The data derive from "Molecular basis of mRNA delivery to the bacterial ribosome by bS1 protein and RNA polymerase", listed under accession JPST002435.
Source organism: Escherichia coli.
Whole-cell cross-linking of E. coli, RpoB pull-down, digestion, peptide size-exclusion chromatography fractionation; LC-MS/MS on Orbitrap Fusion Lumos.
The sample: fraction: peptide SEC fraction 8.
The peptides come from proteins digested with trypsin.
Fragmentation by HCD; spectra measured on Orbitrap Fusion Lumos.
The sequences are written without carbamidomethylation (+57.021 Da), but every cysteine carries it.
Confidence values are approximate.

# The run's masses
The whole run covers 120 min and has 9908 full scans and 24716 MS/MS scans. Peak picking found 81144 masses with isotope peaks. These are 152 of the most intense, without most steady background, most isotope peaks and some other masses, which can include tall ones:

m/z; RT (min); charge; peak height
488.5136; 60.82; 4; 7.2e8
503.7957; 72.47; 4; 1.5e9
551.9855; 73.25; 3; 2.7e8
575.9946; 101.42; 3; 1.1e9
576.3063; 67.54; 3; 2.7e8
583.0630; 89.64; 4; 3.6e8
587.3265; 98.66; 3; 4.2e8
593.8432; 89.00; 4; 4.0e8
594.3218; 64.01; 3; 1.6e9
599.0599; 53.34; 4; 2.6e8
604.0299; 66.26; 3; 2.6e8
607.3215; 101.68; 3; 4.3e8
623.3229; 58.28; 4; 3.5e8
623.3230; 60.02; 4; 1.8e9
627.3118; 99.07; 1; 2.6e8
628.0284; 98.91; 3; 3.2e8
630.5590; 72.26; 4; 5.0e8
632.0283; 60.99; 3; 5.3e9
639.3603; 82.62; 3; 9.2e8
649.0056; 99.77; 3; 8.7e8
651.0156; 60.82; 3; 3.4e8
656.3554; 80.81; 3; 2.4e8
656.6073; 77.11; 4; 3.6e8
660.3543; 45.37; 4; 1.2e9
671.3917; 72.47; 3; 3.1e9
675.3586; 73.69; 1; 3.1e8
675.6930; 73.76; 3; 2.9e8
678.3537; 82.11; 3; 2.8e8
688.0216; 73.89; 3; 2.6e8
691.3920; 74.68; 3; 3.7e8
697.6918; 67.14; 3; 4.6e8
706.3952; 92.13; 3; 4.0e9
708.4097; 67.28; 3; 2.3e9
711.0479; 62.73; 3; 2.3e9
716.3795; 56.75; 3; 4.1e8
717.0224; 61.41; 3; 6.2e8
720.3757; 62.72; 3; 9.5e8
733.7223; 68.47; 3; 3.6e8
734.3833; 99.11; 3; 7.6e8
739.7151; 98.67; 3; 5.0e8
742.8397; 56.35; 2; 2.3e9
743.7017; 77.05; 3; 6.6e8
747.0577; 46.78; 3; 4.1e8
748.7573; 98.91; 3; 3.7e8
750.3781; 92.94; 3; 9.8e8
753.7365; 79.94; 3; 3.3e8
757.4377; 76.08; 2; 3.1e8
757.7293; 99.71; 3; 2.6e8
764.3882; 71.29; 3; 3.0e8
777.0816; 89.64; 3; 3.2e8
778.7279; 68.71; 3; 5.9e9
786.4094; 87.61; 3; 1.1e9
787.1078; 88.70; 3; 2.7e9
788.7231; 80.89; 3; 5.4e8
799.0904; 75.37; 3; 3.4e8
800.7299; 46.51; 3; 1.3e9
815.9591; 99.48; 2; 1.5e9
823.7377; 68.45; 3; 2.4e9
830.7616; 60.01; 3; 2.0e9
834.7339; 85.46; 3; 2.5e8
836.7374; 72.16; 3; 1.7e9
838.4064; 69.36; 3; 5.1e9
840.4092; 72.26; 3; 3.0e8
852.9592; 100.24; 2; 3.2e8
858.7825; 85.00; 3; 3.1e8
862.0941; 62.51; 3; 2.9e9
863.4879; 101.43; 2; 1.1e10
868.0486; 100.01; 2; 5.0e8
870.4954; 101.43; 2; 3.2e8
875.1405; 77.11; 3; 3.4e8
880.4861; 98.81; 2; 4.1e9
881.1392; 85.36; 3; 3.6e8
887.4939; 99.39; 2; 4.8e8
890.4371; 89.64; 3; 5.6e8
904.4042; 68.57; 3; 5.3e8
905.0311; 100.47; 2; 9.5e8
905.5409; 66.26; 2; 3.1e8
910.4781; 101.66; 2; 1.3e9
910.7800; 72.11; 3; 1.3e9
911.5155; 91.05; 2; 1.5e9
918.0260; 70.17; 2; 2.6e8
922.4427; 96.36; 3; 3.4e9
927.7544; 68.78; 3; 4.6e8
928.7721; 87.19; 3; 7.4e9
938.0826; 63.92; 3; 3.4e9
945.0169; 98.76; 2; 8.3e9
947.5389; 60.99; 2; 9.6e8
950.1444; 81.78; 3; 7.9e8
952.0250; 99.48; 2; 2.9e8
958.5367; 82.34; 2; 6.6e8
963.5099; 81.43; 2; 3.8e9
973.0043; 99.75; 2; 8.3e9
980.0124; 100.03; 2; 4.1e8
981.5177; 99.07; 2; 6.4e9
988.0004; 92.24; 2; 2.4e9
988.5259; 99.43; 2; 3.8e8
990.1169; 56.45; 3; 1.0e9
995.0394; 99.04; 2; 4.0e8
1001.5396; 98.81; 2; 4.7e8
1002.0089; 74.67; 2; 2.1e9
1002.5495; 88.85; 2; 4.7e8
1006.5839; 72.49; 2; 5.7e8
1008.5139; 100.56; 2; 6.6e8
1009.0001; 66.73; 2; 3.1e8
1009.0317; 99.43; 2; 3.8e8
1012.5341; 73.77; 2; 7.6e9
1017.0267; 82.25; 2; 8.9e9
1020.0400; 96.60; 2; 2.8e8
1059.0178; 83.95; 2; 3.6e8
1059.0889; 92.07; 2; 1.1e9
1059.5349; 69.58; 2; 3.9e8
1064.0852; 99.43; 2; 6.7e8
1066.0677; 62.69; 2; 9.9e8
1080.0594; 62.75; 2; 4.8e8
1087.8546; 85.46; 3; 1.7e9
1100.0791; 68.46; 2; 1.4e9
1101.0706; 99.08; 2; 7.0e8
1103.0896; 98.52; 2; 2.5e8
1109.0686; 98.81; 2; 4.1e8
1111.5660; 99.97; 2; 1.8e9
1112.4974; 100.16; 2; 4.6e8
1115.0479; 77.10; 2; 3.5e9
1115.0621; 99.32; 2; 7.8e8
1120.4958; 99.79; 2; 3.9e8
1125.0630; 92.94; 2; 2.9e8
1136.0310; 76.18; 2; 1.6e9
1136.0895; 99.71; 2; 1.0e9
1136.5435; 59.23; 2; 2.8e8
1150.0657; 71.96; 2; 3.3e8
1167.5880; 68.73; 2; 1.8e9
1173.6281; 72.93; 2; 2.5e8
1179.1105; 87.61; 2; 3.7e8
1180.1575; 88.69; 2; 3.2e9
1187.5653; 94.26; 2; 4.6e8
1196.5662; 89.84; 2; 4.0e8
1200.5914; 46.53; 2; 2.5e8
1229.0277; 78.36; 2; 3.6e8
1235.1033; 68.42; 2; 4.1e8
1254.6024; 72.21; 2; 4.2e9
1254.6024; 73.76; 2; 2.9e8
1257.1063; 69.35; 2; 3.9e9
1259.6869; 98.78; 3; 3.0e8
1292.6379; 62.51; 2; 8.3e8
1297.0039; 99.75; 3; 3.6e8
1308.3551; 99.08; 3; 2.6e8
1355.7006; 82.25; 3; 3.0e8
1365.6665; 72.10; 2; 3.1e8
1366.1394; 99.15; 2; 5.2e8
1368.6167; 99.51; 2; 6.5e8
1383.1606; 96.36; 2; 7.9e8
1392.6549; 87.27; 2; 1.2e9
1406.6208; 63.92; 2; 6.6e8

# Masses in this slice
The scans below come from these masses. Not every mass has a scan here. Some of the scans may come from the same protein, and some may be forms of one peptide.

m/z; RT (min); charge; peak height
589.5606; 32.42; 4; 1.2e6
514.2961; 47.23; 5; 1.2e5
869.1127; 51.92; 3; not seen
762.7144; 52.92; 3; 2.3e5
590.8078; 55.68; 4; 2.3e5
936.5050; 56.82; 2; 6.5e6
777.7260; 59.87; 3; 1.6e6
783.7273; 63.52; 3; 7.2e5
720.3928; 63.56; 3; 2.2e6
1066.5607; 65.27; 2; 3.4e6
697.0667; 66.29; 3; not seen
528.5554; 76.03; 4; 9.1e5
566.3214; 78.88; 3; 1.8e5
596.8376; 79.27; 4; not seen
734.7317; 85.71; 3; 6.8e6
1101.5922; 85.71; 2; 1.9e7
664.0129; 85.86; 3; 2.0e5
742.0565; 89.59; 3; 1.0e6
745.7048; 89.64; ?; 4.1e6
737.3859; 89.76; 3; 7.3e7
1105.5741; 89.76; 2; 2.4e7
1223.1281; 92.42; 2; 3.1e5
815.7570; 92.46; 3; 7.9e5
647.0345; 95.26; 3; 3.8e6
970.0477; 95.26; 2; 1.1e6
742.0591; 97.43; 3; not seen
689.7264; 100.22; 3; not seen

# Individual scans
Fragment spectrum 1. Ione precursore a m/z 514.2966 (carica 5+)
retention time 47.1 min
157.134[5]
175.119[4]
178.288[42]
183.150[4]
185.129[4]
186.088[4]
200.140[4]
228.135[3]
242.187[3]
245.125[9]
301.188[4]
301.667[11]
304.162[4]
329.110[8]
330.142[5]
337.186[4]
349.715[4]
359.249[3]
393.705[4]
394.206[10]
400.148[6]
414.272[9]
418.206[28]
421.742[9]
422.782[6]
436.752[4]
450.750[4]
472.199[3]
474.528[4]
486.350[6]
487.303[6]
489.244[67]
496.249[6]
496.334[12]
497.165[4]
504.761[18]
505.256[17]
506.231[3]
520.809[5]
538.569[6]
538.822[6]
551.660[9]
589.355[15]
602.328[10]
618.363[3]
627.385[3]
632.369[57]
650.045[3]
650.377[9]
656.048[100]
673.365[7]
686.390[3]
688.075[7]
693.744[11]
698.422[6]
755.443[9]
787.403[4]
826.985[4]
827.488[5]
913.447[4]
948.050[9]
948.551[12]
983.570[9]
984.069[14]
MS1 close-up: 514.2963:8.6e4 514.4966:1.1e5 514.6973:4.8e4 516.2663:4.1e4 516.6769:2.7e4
Leading candidate: KRPLLHVETPPREVLEALANER
Chance of being right: 0.90
Fragment assignments: 157.134: int(AL-CO), 175.119: y1, 185.129: int(AL), 186.088: int(AN), 245.125: y4++, 301.667: y5++, 304.162: y2, 337.186: y6++, 414.272: b7-NH3++, 418.206: y3, 422.782: b7++, 487.303: b8++, 489.244: y4, 551.660: b14+++, 589.355: b15+++, 602.328: y5, 632.369: b16+++, 656.048: b17+++, 673.365: y6, 693.744: b18+++, 755.443: b20+++, 826.985: b14++, 827.488: b14++ 13C, 948.050: b16++, 948.551: b16++ 13C, 983.570: b17++, 984.069: b17++ 13C

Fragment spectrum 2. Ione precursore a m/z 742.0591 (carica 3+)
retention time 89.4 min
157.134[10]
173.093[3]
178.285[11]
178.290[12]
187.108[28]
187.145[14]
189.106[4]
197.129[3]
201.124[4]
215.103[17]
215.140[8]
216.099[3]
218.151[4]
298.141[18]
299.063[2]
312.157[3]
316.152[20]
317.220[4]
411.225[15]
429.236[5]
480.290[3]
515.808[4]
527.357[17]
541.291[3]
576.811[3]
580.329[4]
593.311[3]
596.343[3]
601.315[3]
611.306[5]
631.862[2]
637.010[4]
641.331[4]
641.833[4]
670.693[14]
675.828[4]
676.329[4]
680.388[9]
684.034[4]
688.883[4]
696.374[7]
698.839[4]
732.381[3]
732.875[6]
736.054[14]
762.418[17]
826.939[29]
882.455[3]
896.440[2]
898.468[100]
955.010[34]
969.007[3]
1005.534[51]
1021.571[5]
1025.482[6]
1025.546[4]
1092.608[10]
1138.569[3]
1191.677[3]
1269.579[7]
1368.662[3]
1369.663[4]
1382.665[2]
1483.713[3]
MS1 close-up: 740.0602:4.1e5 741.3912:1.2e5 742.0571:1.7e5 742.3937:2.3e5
Leading candidate: DVTIE(+14.02)EFNAVAHELDPIVAK
Chance of being right: 0.80
Runners-up: DVTIEE(+14.02)FNAVAHELDPIVAK [0.10]
These differ only in where the modification sits.
Fragment assignments (first sequence): 187.108: a2, 187.145: int(TI-CO), 197.129: int(TI-H2O), 201.124: y2-NH3, 215.103: b2, 215.140: int(TI), 218.151: y2, 298.141: b3-H2O, 316.152: b3, 317.220: y3, 411.225: b4-H2O, 429.236: b4, 527.357: y5, 596.343: y11++, 631.862: y12++, 637.010: y17+++, 670.693: y18+++, 688.883: y13++, 736.054: parent-H2O+++, 762.418: y14++, 826.939: y15++, 898.468: y16++, 955.010: y17++, 1005.534: y18++, 1021.571: y9, 1092.608: y10, 1191.677: y11

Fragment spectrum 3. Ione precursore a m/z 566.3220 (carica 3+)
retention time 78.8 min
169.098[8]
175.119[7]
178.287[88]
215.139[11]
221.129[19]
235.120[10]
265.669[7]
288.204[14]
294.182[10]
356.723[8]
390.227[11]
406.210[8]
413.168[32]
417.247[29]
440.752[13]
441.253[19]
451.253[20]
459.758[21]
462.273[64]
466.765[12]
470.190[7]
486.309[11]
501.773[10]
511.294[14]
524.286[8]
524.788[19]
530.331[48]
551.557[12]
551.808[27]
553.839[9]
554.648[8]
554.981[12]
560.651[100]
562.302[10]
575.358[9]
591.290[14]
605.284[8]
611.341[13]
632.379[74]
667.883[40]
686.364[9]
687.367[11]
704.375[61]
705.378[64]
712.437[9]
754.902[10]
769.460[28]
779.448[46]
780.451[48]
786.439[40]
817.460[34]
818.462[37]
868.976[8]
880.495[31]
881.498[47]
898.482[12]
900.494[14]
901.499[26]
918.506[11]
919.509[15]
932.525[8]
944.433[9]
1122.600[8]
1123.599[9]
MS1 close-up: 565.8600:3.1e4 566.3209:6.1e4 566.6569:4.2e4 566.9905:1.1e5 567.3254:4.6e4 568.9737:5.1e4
Leading candidate: HPEIGGLLTFGIPAFK
Chance of being right: 0.99
Fragment assignments: 169.098: int(PA), 215.139: int(LT), 235.120: b2, 294.182: y2, 390.227: y7++, 440.752: y8++, 459.758: b9++, 462.273: y4, 524.286: b10-H2O++, 553.839: y10++, 575.358: y5, 591.290: b6, 632.379: y6, 686.364: b7-H2O, 704.375: b7, 779.448: y7, 780.451: y15++, 817.460: b8, 880.495: y8, 900.494: b9-H2O, 918.506: b9, 1122.600: b11, 1123.599: b11 13C

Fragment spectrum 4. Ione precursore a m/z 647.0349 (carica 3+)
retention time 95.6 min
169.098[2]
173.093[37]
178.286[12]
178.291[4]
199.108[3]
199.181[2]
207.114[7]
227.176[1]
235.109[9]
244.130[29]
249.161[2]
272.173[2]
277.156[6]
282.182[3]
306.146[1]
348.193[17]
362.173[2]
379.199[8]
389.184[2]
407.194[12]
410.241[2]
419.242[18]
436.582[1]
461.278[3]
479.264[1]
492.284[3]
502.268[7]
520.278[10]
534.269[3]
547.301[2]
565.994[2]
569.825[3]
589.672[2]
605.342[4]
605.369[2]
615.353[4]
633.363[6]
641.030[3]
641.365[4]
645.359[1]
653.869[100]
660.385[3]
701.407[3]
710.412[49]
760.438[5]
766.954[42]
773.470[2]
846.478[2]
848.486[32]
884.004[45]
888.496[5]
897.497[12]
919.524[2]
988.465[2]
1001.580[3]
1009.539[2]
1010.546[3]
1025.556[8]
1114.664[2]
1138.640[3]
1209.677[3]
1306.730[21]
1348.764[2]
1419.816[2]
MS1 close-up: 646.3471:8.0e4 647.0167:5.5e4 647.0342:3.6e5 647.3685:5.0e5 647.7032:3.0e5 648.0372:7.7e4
Leading candidate: TAAYLLPALQHLLDFPR
Chance of being right: 0.99
Fragment assignments: 169.098: int(PA), 173.093: b2, 199.181: int(LL-CO), 207.114: int(AY-CO), 227.176: int(LL), 235.109: int(AY), 244.130: b3, 249.161: int(YL-CO), 272.173: y2, 277.156: int(YL), 282.182: int(LPA), 306.146: int(AAY), 348.193: int(AYL), 379.199: a4, 389.184: b4-H2O, 407.194: b4, 410.241: int(PALQ), 419.242: y3, 461.278: int(AYLL), 479.264: int(HLLD), 492.284: a5, 502.268: b5-H2O, 520.278: b5, 534.269: y4, 547.301: int(PALQH), 565.994: y14+++, 569.825: y9++, 589.672: y15+++, 605.342: y10++, 605.369: a6, 615.353: b6-H2O, 633.363: b6, 641.030: parent-H2O+++, 641.365: parent-NH3+++, 645.359: y11-NH3++, 653.869: y11++, 660.385: int(PALQHL), 701.407: y12-H2O++, 710.412: y12++, 760.438: y6, 766.954: y13++, 848.486: y14++, 884.004: y15++, 897.497: y7, 919.524: y16++, 1025.556: y8, 1138.640: y9, 1209.677: y10, 1306.730: y11, 1419.816: y12

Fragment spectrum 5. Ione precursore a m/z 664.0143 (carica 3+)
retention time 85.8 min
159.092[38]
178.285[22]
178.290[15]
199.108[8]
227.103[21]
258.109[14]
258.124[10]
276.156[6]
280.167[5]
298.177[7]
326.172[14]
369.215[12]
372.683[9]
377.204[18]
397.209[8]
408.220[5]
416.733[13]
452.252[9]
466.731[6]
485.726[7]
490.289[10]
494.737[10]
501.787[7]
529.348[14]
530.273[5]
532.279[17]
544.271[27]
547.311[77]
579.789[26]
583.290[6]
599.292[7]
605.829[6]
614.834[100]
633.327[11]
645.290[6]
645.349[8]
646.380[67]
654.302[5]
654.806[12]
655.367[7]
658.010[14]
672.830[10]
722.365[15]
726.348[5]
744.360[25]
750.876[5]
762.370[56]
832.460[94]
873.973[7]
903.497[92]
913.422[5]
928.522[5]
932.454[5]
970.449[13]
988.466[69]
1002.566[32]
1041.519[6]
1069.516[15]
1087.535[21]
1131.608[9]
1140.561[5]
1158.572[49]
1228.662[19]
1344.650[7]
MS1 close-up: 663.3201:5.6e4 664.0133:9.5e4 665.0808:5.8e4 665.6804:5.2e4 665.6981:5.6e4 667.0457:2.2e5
Leading candidate: PSIAYTEPEVAWVGLTEK
Chance of being right: 0.99
Fragment assignments: 159.092: imm. W, 199.108: int(EP-CO), 227.103: int(EP), 258.124: int(AW), 276.156: y2, 280.167: b3-H2O, 298.177: b3, 326.172: int(PEV), 369.215: b4, 377.204: y3, 397.209: int(PEVA), 408.220: y7-NH3++, 416.733: y7++, 452.252: y8++, 490.289: y4, 501.787: y9++, 532.279: b5, 547.311: y5, 583.290: int(PEVAW), 605.829: y11-H2O++, 614.834: y11++, 633.327: b6, 646.380: y6, 658.010: parent-H2O+++, 744.360: b7-H2O, 762.370: b7, 832.460: y7, 903.497: y8, 970.449: b9-H2O, 988.466: b9, 1002.566: y9, 1069.516: b10-H2O, 1087.535: b10, 1131.608: y10, 1140.561: b11-H2O, 1158.572: b11, 1228.662: y11, 1344.650: b12

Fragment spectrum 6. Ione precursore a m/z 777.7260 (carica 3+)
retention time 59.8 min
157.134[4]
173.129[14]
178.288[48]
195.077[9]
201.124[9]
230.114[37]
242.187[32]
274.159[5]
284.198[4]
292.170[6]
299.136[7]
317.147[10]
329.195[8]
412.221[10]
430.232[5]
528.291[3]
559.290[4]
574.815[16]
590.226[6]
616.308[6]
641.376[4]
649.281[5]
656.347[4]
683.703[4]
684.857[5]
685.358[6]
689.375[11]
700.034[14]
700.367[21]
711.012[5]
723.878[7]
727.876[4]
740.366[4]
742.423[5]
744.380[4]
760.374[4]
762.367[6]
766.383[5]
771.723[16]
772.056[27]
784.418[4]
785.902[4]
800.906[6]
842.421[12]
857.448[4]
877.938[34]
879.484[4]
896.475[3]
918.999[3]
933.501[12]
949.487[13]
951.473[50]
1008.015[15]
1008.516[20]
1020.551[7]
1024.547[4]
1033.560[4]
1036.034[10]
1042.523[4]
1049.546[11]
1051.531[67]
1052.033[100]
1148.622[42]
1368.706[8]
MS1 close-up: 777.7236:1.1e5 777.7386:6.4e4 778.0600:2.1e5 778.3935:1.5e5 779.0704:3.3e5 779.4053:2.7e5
Leading candidate: TQSLFAN(-17.03)AFGYPATHTIQAPGR
Chance of being right: 0.70
Fragment assignments: 173.129: int(SL-CO), 201.124: int(SL), 230.114: b2, 299.136: b3-H2O, 317.147: b3, 329.195: y3, 412.221: b4-H2O, 430.232: b4, 528.291: y5, 559.290: b5-H2O, 574.815: y11++, 641.376: y6, 656.347: y12++, 684.857: y13++, 685.358: y13++ 13C, 742.423: y7, 771.723: parent-H2O+++, 772.056: parent-NH3+++, 842.421: y16++, 877.938: y17++, 879.484: y8, 951.473: y18++, 1008.015: y19++, 1008.516: y19++ 13C, 1033.560: y10-H2O, 1042.523: y20-H2O++, 1051.531: y20++, 1052.033: y20++ 13C, 1148.622: y11, 1368.706: y13

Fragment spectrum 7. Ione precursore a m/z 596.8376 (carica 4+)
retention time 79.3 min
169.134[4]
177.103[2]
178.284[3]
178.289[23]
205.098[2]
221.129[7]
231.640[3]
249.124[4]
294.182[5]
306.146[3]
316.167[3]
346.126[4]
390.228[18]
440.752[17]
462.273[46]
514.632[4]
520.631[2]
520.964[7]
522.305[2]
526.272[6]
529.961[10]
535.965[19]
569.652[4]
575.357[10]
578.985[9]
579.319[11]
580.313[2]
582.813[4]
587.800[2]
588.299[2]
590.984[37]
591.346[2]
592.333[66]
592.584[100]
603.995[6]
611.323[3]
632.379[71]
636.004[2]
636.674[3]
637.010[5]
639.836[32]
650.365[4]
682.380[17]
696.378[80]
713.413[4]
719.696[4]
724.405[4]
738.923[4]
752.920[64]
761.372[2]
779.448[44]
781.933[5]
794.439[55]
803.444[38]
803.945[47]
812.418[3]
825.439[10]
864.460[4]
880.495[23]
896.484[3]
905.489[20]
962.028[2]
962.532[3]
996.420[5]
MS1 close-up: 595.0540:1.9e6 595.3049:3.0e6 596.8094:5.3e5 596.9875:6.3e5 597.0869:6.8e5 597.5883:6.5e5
Compared with scan 3, the neutral mass is about 687.38 Da heavier. The peaks in common include scan 3's y2, y4, y5, y6, y7, y7++, y8 and y8++. Shifted by that mass, divided by the ion's charge: that scan's b9++ to 803.444 (b15++ here).
Leading candidate: AVVFDRHPEIGGLLTFGIPAFK
Chance of being right: 0.99
Fragment assignments: 177.103: int(FG-CO), 205.098: int(FG), 221.129: int(TF-CO), 231.640: y4++, 249.124: int(TF), 294.182: y2, 306.146: int(TFG), 316.167: int(PAF), 390.228: y7++, 440.752: y8++, 462.273: y4, 526.272: b9++, 535.965: b15+++, 575.357: y5, 582.813: b10++, 592.333: parent-H2O++++, 592.584: parent-NH3++++, 603.995: b17+++, 611.323: b11++, 632.379: y6, 639.836: b12++, 696.378: b13++, 752.920: b14++, 779.448: y7, 794.439: b15-H2O++, 803.444: b15++, 803.945: b15++ 13C, 825.439: b7, 880.495: y8, 896.484: b17-H2O++, 905.489: b17++, 962.028: b18++, 962.532: b18++ 13C

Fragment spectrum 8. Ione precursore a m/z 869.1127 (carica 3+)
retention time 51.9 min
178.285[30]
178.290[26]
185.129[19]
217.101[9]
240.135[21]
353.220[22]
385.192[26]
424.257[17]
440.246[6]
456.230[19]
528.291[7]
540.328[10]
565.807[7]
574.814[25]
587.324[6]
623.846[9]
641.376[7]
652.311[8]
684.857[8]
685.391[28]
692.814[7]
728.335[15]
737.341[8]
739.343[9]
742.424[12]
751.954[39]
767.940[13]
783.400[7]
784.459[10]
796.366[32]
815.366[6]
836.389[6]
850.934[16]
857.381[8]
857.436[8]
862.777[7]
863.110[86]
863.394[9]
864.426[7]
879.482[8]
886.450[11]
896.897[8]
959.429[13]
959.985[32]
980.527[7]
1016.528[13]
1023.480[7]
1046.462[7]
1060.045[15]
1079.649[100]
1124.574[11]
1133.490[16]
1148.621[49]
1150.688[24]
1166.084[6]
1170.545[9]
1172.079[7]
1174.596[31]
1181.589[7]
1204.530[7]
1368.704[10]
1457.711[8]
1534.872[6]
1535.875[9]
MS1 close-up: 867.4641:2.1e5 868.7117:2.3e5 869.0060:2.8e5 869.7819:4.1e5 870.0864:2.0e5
Leading candidate: EKTQSLFANAFGYPATHTIQAPGR
Chance of being right: 0.99
Fragment assignments: 240.135: b2-H2O, 440.246: y8++, 528.291: y5, 565.807: y11-H2O++, 574.814: y11++, 641.376: y6, 684.857: y13++, 742.424: y7, 783.400: y22+++, 850.934: y16++, 863.110: parent-H2O+++, 879.482: y8, 886.450: y17++, 959.985: y18++, 980.527: y9, 1016.528: y19++, 1060.045: y20++, 1148.621: y11, 1166.084: y22-NH3++, 1174.596: y22++, 1368.704: y13, 1457.711: b13
Likely interfering peptide: EVQVSHEVDFMTASSYGSGMSTTR/3 at m/z 869.39, with 652.311: y6, 739.343: y7, 796.366: y8, 959.429: y9, 1023.480: b9, 1046.462: y10, 1133.490: y11, 1170.545: b10, 1204.530: y12

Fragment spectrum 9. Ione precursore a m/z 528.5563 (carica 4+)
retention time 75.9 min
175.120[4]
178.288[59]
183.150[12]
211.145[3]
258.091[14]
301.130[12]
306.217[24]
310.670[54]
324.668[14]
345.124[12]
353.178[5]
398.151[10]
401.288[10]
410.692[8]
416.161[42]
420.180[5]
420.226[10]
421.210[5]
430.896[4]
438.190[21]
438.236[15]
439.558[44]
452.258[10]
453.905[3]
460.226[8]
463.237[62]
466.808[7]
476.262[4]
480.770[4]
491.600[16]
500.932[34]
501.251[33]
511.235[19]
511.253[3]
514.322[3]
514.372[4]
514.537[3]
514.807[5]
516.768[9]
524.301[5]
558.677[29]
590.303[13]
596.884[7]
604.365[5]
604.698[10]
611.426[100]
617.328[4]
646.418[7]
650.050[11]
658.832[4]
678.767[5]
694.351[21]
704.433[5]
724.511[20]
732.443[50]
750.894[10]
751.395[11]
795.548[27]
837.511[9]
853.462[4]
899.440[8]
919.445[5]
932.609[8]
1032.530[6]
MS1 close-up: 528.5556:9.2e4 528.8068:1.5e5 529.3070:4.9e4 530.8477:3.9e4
Leading candidate: YHHPIGDVLFHALPILLR
Chance of being right: 0.99
Fragment assignments: 175.120: y1, 183.150: int(PI-CO), 211.145: int(PI), 301.130: b2, 306.217: y5++, 324.668: b5++, 353.178: b6++, 401.288: y3, 410.692: b7++, 420.180: b3-H2O, 438.190: b3, 439.558: b11+++, 460.226: b8++, 463.237: b12+++, 466.808: y8++, 500.932: b13+++, 514.372: y4, 516.768: b9++, 524.301: parent-NH3++++, 558.677: y15+++, 590.303: b10++, 596.884: y10++, 604.365: y16+++, 604.698: y16+++ 13C, 611.426: y5, 646.418: y11++, 650.050: y17+++, 658.832: b11++, 694.351: b12++, 724.511: y6, 732.443: y13++, 750.894: b13++, 751.395: b13++ 13C, 795.548: y7, 837.511: y15++, 919.445: b8, 932.609: y8, 1032.530: b9

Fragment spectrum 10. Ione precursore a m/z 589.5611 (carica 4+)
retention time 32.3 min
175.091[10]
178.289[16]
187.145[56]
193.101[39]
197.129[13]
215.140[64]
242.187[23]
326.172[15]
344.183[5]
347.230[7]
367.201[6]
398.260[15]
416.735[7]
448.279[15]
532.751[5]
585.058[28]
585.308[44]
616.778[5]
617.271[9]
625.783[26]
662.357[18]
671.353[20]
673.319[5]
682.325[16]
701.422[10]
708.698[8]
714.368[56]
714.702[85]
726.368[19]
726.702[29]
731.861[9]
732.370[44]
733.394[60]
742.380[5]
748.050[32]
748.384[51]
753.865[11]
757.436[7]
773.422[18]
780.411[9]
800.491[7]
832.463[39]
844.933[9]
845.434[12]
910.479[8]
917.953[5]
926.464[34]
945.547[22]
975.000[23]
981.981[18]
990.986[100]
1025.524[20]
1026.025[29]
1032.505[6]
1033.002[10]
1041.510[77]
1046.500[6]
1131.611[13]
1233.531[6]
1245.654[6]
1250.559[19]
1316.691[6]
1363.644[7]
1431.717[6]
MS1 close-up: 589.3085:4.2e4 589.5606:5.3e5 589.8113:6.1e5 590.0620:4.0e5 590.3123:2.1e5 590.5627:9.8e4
Leading candidate: unidentified

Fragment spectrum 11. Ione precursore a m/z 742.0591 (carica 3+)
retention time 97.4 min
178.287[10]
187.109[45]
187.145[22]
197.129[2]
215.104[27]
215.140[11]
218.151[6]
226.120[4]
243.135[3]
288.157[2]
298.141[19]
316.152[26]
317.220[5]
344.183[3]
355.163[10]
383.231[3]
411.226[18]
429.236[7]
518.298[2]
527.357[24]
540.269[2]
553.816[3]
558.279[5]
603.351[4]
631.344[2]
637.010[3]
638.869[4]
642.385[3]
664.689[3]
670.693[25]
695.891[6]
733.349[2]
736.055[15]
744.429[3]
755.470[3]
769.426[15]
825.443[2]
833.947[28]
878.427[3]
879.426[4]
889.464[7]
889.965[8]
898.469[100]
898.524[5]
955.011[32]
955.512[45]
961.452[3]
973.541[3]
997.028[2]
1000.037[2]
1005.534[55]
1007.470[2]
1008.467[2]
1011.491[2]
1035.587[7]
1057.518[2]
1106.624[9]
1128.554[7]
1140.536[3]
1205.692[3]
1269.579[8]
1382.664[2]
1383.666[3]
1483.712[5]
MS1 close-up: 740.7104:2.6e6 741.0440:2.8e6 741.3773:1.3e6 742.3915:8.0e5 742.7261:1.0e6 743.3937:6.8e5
Leading candidate: DVTIEEFNAVAHE(+14.02)LDPIVAK
Chance of being right: 0.90
Fragment assignments: 187.109: a2, 187.145: int(TI-CO), 197.129: int(TI-H2O), 215.104: b2, 215.140: int(TI), 218.151: y2, 243.135: int(IE), 288.157: a3, 298.141: b3-H2O, 316.152: b3, 317.220: y3, 344.183: int(TIE), 411.226: b4-H2O, 429.236: b4, 518.298: y9++, 527.357: y5, 540.269: b5-H2O, 553.816: y10++, 558.279: b5, 603.351: y11++, 637.010: y17+++, 638.869: y12++, 642.385: y6, 670.693: y18+++, 695.891: y13++, 736.055: parent-H2O+++, 755.470: y7, 769.426: y14++, 833.947: y15++, 889.464: y16-H2O++, 889.965: y16-H2O++ 13C, 898.469: y16++, 898.524: y8, 955.011: y17++, 955.512: y17++ 13C, 997.028: y18-NH3++, 1005.534: y18++, 1035.587: y9, 1106.624: y10, 1205.692: y11

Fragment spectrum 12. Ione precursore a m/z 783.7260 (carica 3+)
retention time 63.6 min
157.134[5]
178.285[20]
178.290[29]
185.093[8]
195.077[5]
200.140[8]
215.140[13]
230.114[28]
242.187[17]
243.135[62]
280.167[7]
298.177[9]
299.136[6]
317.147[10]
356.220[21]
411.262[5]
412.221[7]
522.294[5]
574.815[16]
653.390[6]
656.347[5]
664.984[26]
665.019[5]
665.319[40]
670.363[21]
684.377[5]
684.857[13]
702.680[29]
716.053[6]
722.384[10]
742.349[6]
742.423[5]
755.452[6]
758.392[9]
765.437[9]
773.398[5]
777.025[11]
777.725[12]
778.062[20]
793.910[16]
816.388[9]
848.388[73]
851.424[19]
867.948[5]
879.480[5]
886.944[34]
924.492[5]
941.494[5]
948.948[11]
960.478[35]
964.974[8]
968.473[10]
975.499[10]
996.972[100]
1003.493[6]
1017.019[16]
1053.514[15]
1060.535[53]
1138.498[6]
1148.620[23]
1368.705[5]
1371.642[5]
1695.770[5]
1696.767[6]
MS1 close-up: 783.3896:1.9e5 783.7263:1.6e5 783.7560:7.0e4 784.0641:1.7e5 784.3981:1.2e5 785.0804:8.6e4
Compared with scan 8, the neutral mass is about 256.16 Da lighter. The peaks in common include scan 8's y7, y8, y11, y11++, y13 and y13++.
Leading candidate: TQSLFAN(+0.98)AFGYPATHTIQAPGR
Chance of being right: 0.99
Fragment assignments: 230.114: b2, 299.136: b3-H2O, 317.147: b3, 412.221: b4-H2O, 574.815: y11++, 656.347: y12++, 684.857: y13++, 742.423: y7, 758.392: y14++, 777.725: parent-H2O+++, 778.062: parent-H2O+++ 13C, 793.910: y15++, 816.388: b8-H2O, 851.424: y16++, 879.480: y8, 886.944: y17++, 960.478: y18++, 1017.019: y19++, 1060.535: y20++, 1148.620: y11, 1368.705: y13

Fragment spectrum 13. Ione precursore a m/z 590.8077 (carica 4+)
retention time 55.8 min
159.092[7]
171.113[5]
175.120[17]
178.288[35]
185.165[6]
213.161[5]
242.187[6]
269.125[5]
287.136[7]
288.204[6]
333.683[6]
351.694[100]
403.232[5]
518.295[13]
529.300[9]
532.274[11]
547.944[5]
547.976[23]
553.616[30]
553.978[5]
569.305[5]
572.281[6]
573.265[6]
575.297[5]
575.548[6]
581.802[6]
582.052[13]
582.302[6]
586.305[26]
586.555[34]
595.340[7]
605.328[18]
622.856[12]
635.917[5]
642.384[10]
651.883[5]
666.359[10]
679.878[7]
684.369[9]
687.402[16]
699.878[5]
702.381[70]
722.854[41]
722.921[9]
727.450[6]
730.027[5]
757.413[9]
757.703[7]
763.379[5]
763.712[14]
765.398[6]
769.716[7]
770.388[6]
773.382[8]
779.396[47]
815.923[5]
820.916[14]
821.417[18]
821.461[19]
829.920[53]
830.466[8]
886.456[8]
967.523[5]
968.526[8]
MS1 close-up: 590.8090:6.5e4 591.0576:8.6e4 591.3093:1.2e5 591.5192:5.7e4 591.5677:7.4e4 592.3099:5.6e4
Leading candidate: KTDLALDEWDKEITPSTELR
Chance of being right: 0.99
Fragment assignments: 159.092: imm. W, 175.120: y1, 288.204: y2, 351.694: y6++, 518.295: y4, 529.300: b5, 553.616: b14+++, 586.305: parent-H2O++++, 586.555: parent-NH3++++, 605.328: y5, 642.384: b6, 684.369: y6-H2O, 702.381: y6, 722.854: b12++, 757.413: b7, 770.388: b13-H2O++, 779.396: b13++, 820.916: b14-H2O++, 821.417: b14-H2O++ 13C, 829.920: b14++, 886.456: b8

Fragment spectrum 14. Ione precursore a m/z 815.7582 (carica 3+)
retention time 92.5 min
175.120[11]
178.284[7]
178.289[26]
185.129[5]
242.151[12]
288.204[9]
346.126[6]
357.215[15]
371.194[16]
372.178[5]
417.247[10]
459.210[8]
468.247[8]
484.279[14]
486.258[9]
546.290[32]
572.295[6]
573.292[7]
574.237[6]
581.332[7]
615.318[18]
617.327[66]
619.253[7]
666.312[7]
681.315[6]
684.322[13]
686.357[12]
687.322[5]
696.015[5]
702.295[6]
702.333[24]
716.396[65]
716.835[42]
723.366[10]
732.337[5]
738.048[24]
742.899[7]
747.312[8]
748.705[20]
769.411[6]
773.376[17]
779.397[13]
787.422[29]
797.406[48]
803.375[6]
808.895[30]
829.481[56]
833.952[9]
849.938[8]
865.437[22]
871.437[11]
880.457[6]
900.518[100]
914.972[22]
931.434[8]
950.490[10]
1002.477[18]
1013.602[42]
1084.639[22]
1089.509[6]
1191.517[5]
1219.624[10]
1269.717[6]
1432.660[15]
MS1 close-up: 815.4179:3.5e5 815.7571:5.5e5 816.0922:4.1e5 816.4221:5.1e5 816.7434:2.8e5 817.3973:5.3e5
Leading candidate: IQELMAQGMSSGQAIALVAEELR
Chance of being right: 0.99
Fragment assignments: 175.120: y1, 185.129: int(AI), 242.151: b2, 288.204: y2, 371.194: b3, 372.178: int(EEL), 417.247: y3, 484.279: b4, 546.290: y4, 615.318: b5, 617.327: y5, 686.357: b6, 716.396: y6, 779.397: y15-NH3++, 829.481: y7, 871.437: b8, 880.457: y17++, 900.518: y8, 1002.477: b9, 1013.602: y9, 1084.639: y10, 1089.509: b10, 1269.717: y12, 1432.660: b14

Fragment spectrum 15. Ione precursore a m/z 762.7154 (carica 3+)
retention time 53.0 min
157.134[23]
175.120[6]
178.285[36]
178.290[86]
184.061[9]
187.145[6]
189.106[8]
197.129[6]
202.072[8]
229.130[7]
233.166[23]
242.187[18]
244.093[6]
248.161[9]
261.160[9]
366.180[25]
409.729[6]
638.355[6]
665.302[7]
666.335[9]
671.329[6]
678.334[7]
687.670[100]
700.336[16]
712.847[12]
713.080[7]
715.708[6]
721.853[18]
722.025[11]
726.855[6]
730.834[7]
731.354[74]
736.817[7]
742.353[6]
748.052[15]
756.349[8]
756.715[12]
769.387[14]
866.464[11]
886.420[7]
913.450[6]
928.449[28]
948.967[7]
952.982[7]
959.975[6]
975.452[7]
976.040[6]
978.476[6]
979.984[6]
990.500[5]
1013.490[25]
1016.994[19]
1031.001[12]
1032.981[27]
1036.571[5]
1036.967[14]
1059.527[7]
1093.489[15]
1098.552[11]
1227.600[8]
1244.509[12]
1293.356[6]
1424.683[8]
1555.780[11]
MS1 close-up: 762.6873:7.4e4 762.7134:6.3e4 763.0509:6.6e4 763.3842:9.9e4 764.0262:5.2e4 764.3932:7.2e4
Leading candidate: IFEAAELSHQTNTLPE(+14.02)VCGR
Chance of being right: 0.35
Fragment assignments: 175.120: y1, 233.166: a2, 261.160: b2, 366.180: y6++, 671.329: b12++, 712.847: b13-H2O++, 721.853: b13++, 731.354: y6, 756.715: parent-H2O+++, 769.387: b14-H2O++, 913.450: y16++, 948.967: y17++, 1013.490: y18++, 1059.527: y9, 1227.600: b11, 1424.683: b13-H2O, 1555.780: b14

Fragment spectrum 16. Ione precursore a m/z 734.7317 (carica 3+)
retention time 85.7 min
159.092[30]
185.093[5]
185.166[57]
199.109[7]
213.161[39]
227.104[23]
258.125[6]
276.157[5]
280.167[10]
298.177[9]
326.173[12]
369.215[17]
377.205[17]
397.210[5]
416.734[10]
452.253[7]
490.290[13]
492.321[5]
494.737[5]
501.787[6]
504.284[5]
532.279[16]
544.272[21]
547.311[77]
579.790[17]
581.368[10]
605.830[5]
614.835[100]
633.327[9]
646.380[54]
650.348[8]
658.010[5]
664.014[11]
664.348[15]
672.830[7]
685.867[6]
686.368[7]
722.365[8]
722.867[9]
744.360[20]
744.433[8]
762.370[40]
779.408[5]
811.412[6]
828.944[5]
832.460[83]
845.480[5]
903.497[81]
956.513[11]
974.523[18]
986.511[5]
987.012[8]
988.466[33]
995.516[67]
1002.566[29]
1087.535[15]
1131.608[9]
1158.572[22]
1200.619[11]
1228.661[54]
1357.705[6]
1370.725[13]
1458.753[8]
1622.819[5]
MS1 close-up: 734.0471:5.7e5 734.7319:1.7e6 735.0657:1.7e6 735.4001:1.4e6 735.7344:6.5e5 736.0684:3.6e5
Relative to scan 5, the neutral mass is about 212.15 Da heavier. Recurring here: scan 5's y7++, y8, y8++, y9, y9++, y10, y11 and y11++. Moved by the same mass: that scan's b4 to 581.368 (b6 here), b5 to 744.433 (b7 here), b6 to 845.480 (b8 here), b7 to 974.523 (b9 here), b9 to 1200.619 (b11 here).
Leading candidate: VIPSIAYTEPEVAWVGLTEK
Chance of being right: 0.99
Fragment assignments: 159.092: imm. W, 185.093: int(PS), 185.166: a2, 199.109: int(EP-CO), 213.161: b2, 227.104: int(EP), 258.125: int(AW), 276.157: y2, 280.167: int(IPS-H2O), 298.177: int(IPS), 326.173: int(PEV), 369.215: int(PSIA), 377.205: y3, 397.210: int(PEVA), 416.734: y7++, 452.253: y8++, 490.290: y4, 492.321: b5-H2O, 501.787: y9++, 532.279: int(PSIAY), 547.311: y5, 581.368: b6, 605.830: y11-H2O++, 614.835: y11++, 633.327: int(PSIAYT), 646.380: y6, 664.014: y18+++, 664.348: y18+++ 13C, 744.433: b7, 811.412: y14++, 832.460: y7, 845.480: b8, 903.497: y8, 956.513: b9-H2O, 974.523: b9, 986.511: y18-H2O++, 987.012: y18-NH3++, 995.516: y18++, 1002.566: y9, 1131.608: y10, 1200.619: b11, 1228.661: y11, 1357.705: y12, 1370.725: b13, 1458.753: y13

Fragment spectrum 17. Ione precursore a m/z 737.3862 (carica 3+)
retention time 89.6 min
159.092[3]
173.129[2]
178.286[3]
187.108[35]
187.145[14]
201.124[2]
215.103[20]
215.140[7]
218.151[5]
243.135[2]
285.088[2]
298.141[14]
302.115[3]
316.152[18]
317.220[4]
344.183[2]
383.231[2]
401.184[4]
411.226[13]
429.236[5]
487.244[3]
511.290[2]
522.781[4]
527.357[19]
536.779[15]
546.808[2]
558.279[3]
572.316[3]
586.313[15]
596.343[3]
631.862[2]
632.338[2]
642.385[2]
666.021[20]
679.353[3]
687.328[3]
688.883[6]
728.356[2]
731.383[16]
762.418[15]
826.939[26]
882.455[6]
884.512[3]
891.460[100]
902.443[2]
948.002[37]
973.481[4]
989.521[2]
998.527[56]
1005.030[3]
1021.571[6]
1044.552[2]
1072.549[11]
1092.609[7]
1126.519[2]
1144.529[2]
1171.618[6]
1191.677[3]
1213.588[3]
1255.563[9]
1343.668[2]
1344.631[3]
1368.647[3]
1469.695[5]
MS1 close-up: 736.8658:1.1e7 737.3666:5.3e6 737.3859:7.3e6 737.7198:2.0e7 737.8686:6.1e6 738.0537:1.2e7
Against scan 11, this peptide measures about 14.02 Da lighter. The peaks in common include scan 11's b2, b3, b4, b5, y2, y3, y5 and y6. Shifted by that mass, divided by the ion's charge: scan 11's y8 to 884.512, y9 to 1021.571, y9++ to 511.290, y10 to 1092.609, y10++ to 546.808.
Leading candidate: DVTIEEFNAVAHELDPIVAK
Chance of being right: 0.99
Fragment assignments: 187.108: a2, 187.145: int(TI-CO), 201.124: y2-NH3, 215.103: b2, 215.140: int(TI), 218.151: y2, 243.135: int(IE), 298.141: b3-H2O, 316.152: b3, 317.220: y3, 344.183: int(TIE), 411.226: b4-H2O, 429.236: b4, 511.290: y9++, 527.357: y5, 546.808: y10++, 558.279: b5, 596.343: y11++, 631.862: y12++, 632.338: y17+++, 642.385: y6, 666.021: y18+++, 687.328: b6, 688.883: y13++, 731.383: parent-H2O+++, 762.418: y14++, 826.939: y15++, 882.455: y16-H2O++, 884.512: y8, 891.460: y16++, 948.002: y17++, 989.521: y18-H2O++, 998.527: y18++, 1021.571: y9, 1092.609: y10, 1191.677: y11

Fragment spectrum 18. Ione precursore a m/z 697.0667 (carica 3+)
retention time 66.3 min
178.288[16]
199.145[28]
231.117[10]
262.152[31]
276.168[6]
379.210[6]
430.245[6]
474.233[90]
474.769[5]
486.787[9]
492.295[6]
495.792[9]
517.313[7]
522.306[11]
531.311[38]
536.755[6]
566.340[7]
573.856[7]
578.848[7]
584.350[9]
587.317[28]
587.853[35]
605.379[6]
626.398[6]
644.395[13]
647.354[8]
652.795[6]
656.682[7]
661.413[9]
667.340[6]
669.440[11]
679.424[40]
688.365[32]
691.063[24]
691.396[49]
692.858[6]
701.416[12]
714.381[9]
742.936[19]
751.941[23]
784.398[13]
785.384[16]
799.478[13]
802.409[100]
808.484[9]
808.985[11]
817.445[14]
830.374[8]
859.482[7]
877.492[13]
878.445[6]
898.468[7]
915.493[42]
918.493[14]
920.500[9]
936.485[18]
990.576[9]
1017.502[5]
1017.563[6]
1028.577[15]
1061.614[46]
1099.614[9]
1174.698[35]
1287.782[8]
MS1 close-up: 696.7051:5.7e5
Leading candidate: LQHIINGTLALINTIPDSR
Chance of being right: 0.99
Fragment assignments: 262.152: y2, 379.210: b3, 430.245: b8-H2O++, 474.233: y4, 486.787: b9-H2O++, 492.295: b4, 495.792: b9++, 522.306: b10-H2O++, 531.311: b10++, 578.848: b11-H2O++, 587.317: y5, 587.853: b11++, 605.379: b5, 644.395: b12++, 688.365: y6, 691.063: parent-H2O+++, 691.396: parent-NH3+++, 701.416: b13++, 742.936: b14-H2O++, 751.941: b14++, 784.398: y7-H2O, 785.384: y7-NH3, 799.478: b15-H2O++, 802.409: y7, 808.484: b15++, 808.985: b15++ 13C, 859.482: b8-H2O, 877.492: b8, 898.468: y8-NH3, 915.493: y8, 990.576: b9, 1028.577: y9, 1061.614: b10, 1099.614: y10, 1174.698: b11, 1287.782: b12

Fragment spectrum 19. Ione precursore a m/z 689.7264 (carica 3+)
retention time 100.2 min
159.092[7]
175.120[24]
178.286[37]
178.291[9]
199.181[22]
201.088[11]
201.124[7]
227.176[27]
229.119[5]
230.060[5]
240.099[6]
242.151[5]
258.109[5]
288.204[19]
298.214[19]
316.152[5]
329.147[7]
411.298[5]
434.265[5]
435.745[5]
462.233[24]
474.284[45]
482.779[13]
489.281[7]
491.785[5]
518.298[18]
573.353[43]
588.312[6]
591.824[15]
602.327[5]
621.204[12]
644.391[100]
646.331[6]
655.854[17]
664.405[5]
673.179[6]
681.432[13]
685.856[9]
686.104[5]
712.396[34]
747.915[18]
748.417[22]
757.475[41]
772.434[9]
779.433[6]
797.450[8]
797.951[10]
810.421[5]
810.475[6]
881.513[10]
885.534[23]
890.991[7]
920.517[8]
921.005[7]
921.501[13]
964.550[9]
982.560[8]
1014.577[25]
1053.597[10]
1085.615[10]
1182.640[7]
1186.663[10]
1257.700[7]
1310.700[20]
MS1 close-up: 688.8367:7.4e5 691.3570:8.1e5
Leading candidate: ILALGNVEATAEQIAVWLR
Chance of being right: 0.99
Fragment assignments: 159.092: imm. W, 175.120: y1, 199.181: a2, 201.088: int(EA), 201.124: int(VE-CO), 227.176: b2, 229.119: int(VE), 240.099: int(EQ-H2O), 242.151: int(QI), 258.109: int(EQ), 288.204: y2, 298.214: b3, 329.147: int(AEQ), 411.298: b4, 474.284: y3, 573.353: y4, 644.391: y5, 664.405: b7-NH3, 681.432: b7, 757.475: y6, 810.475: b8, 881.513: b9, 885.534: y7, 921.005: y17++, 921.501: y17++ 13C, 964.550: b10-H2O, 982.560: b10, 1014.577: y8, 1053.597: b11, 1085.615: y9, 1182.640: b12, 1186.663: y10, 1257.700: y11, 1310.700: b13

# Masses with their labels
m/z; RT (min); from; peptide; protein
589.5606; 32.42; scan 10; unknown; -
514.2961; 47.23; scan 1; KRPLLHVETPPREVLEALANER; aroK
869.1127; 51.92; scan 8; EKTQSLFANAFGYPATHTIQAPGR; galK
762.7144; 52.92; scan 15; IFEAAELSHQTNTLPE(+14.02)VCGR (only a guess); gltD, if the peptide is right
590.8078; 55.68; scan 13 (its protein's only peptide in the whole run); KTDLALDEWDKEITPSTELR; yeaO (rests on one peptide)
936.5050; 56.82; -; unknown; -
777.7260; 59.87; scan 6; TQSLFAN(-17.03)AFGYPATHTIQAPGR (uncertain); galK, if the peptide is right
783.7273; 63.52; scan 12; TQSLFAN(+0.98)AFGYPATHTIQAPGR; galK
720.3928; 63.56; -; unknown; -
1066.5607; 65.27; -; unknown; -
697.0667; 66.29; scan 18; LQHIINGTLALINTIPDSR; priA
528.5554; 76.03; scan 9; YHHPIGDVLFHALPILLR; priA
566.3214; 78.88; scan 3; HPEIGGLLTFGIPAFK; gltD
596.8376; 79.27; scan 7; AVVFDRHPEIGGLLTFGIPAFK; gltD
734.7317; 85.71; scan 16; VIPSIAYTEPEVAWVGLTEK; lpdA
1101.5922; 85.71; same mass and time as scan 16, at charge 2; VIPSIAYTEPEVAWVGLTEK; lpdA
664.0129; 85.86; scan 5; PSIAYTEPEVAWVGLTEK; lpdA
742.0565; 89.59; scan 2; DVTIE(+14.02)EFNAVAHELDPIVAK (site uncertain); galK
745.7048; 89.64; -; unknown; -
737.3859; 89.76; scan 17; DVTIEEFNAVAHELDPIVAK; galK
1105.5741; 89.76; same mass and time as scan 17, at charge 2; DVTIEEFNAVAHELDPIVAK; galK
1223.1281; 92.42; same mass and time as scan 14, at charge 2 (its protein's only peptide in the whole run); IQELMAQGMSSGQAIALVAEELR; yoaH (rests on one peptide)
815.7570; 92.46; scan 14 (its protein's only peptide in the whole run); IQELMAQGMSSGQAIALVAEELR; yoaH (rests on one peptide)
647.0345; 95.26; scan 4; TAAYLLPALQHLLDFPR; srmB
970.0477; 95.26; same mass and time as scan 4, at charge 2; TAAYLLPALQHLLDFPR; srmB
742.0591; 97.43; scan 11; DVTIEEFNAVAHE(+14.02)LDPIVAK; galK
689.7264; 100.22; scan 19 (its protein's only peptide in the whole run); ILALGNVEATAEQIAVWLR; yehS (rests on one peptide)

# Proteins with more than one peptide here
- Scans 2, 8, 11, 12 and 17: 3 peptides of Galactokinase (galK, P0A6T4). These scans cover residues 5-28 and 244-263 of its 382 residues. Scan 6 may belong here too.
- Scans 3 and 7: 2 peptides of Glutamate synthase [NADPH] small chain (gltD, P09832). These scans cover residues 172-193 of its 472 residues. Scan 15 may belong here too.
- Scans 5 and 16: 2 peptides of Dihydrolipoyl dehydrogenase (lpdA, P0A9P2). These scans cover residues 346-365 of its 474 residues.
- Scans 9 and 18: 2 peptides of Replication restart protein PriA (priA, P17888). These scans cover residues 88-105 and 701-719 of its 732 residues.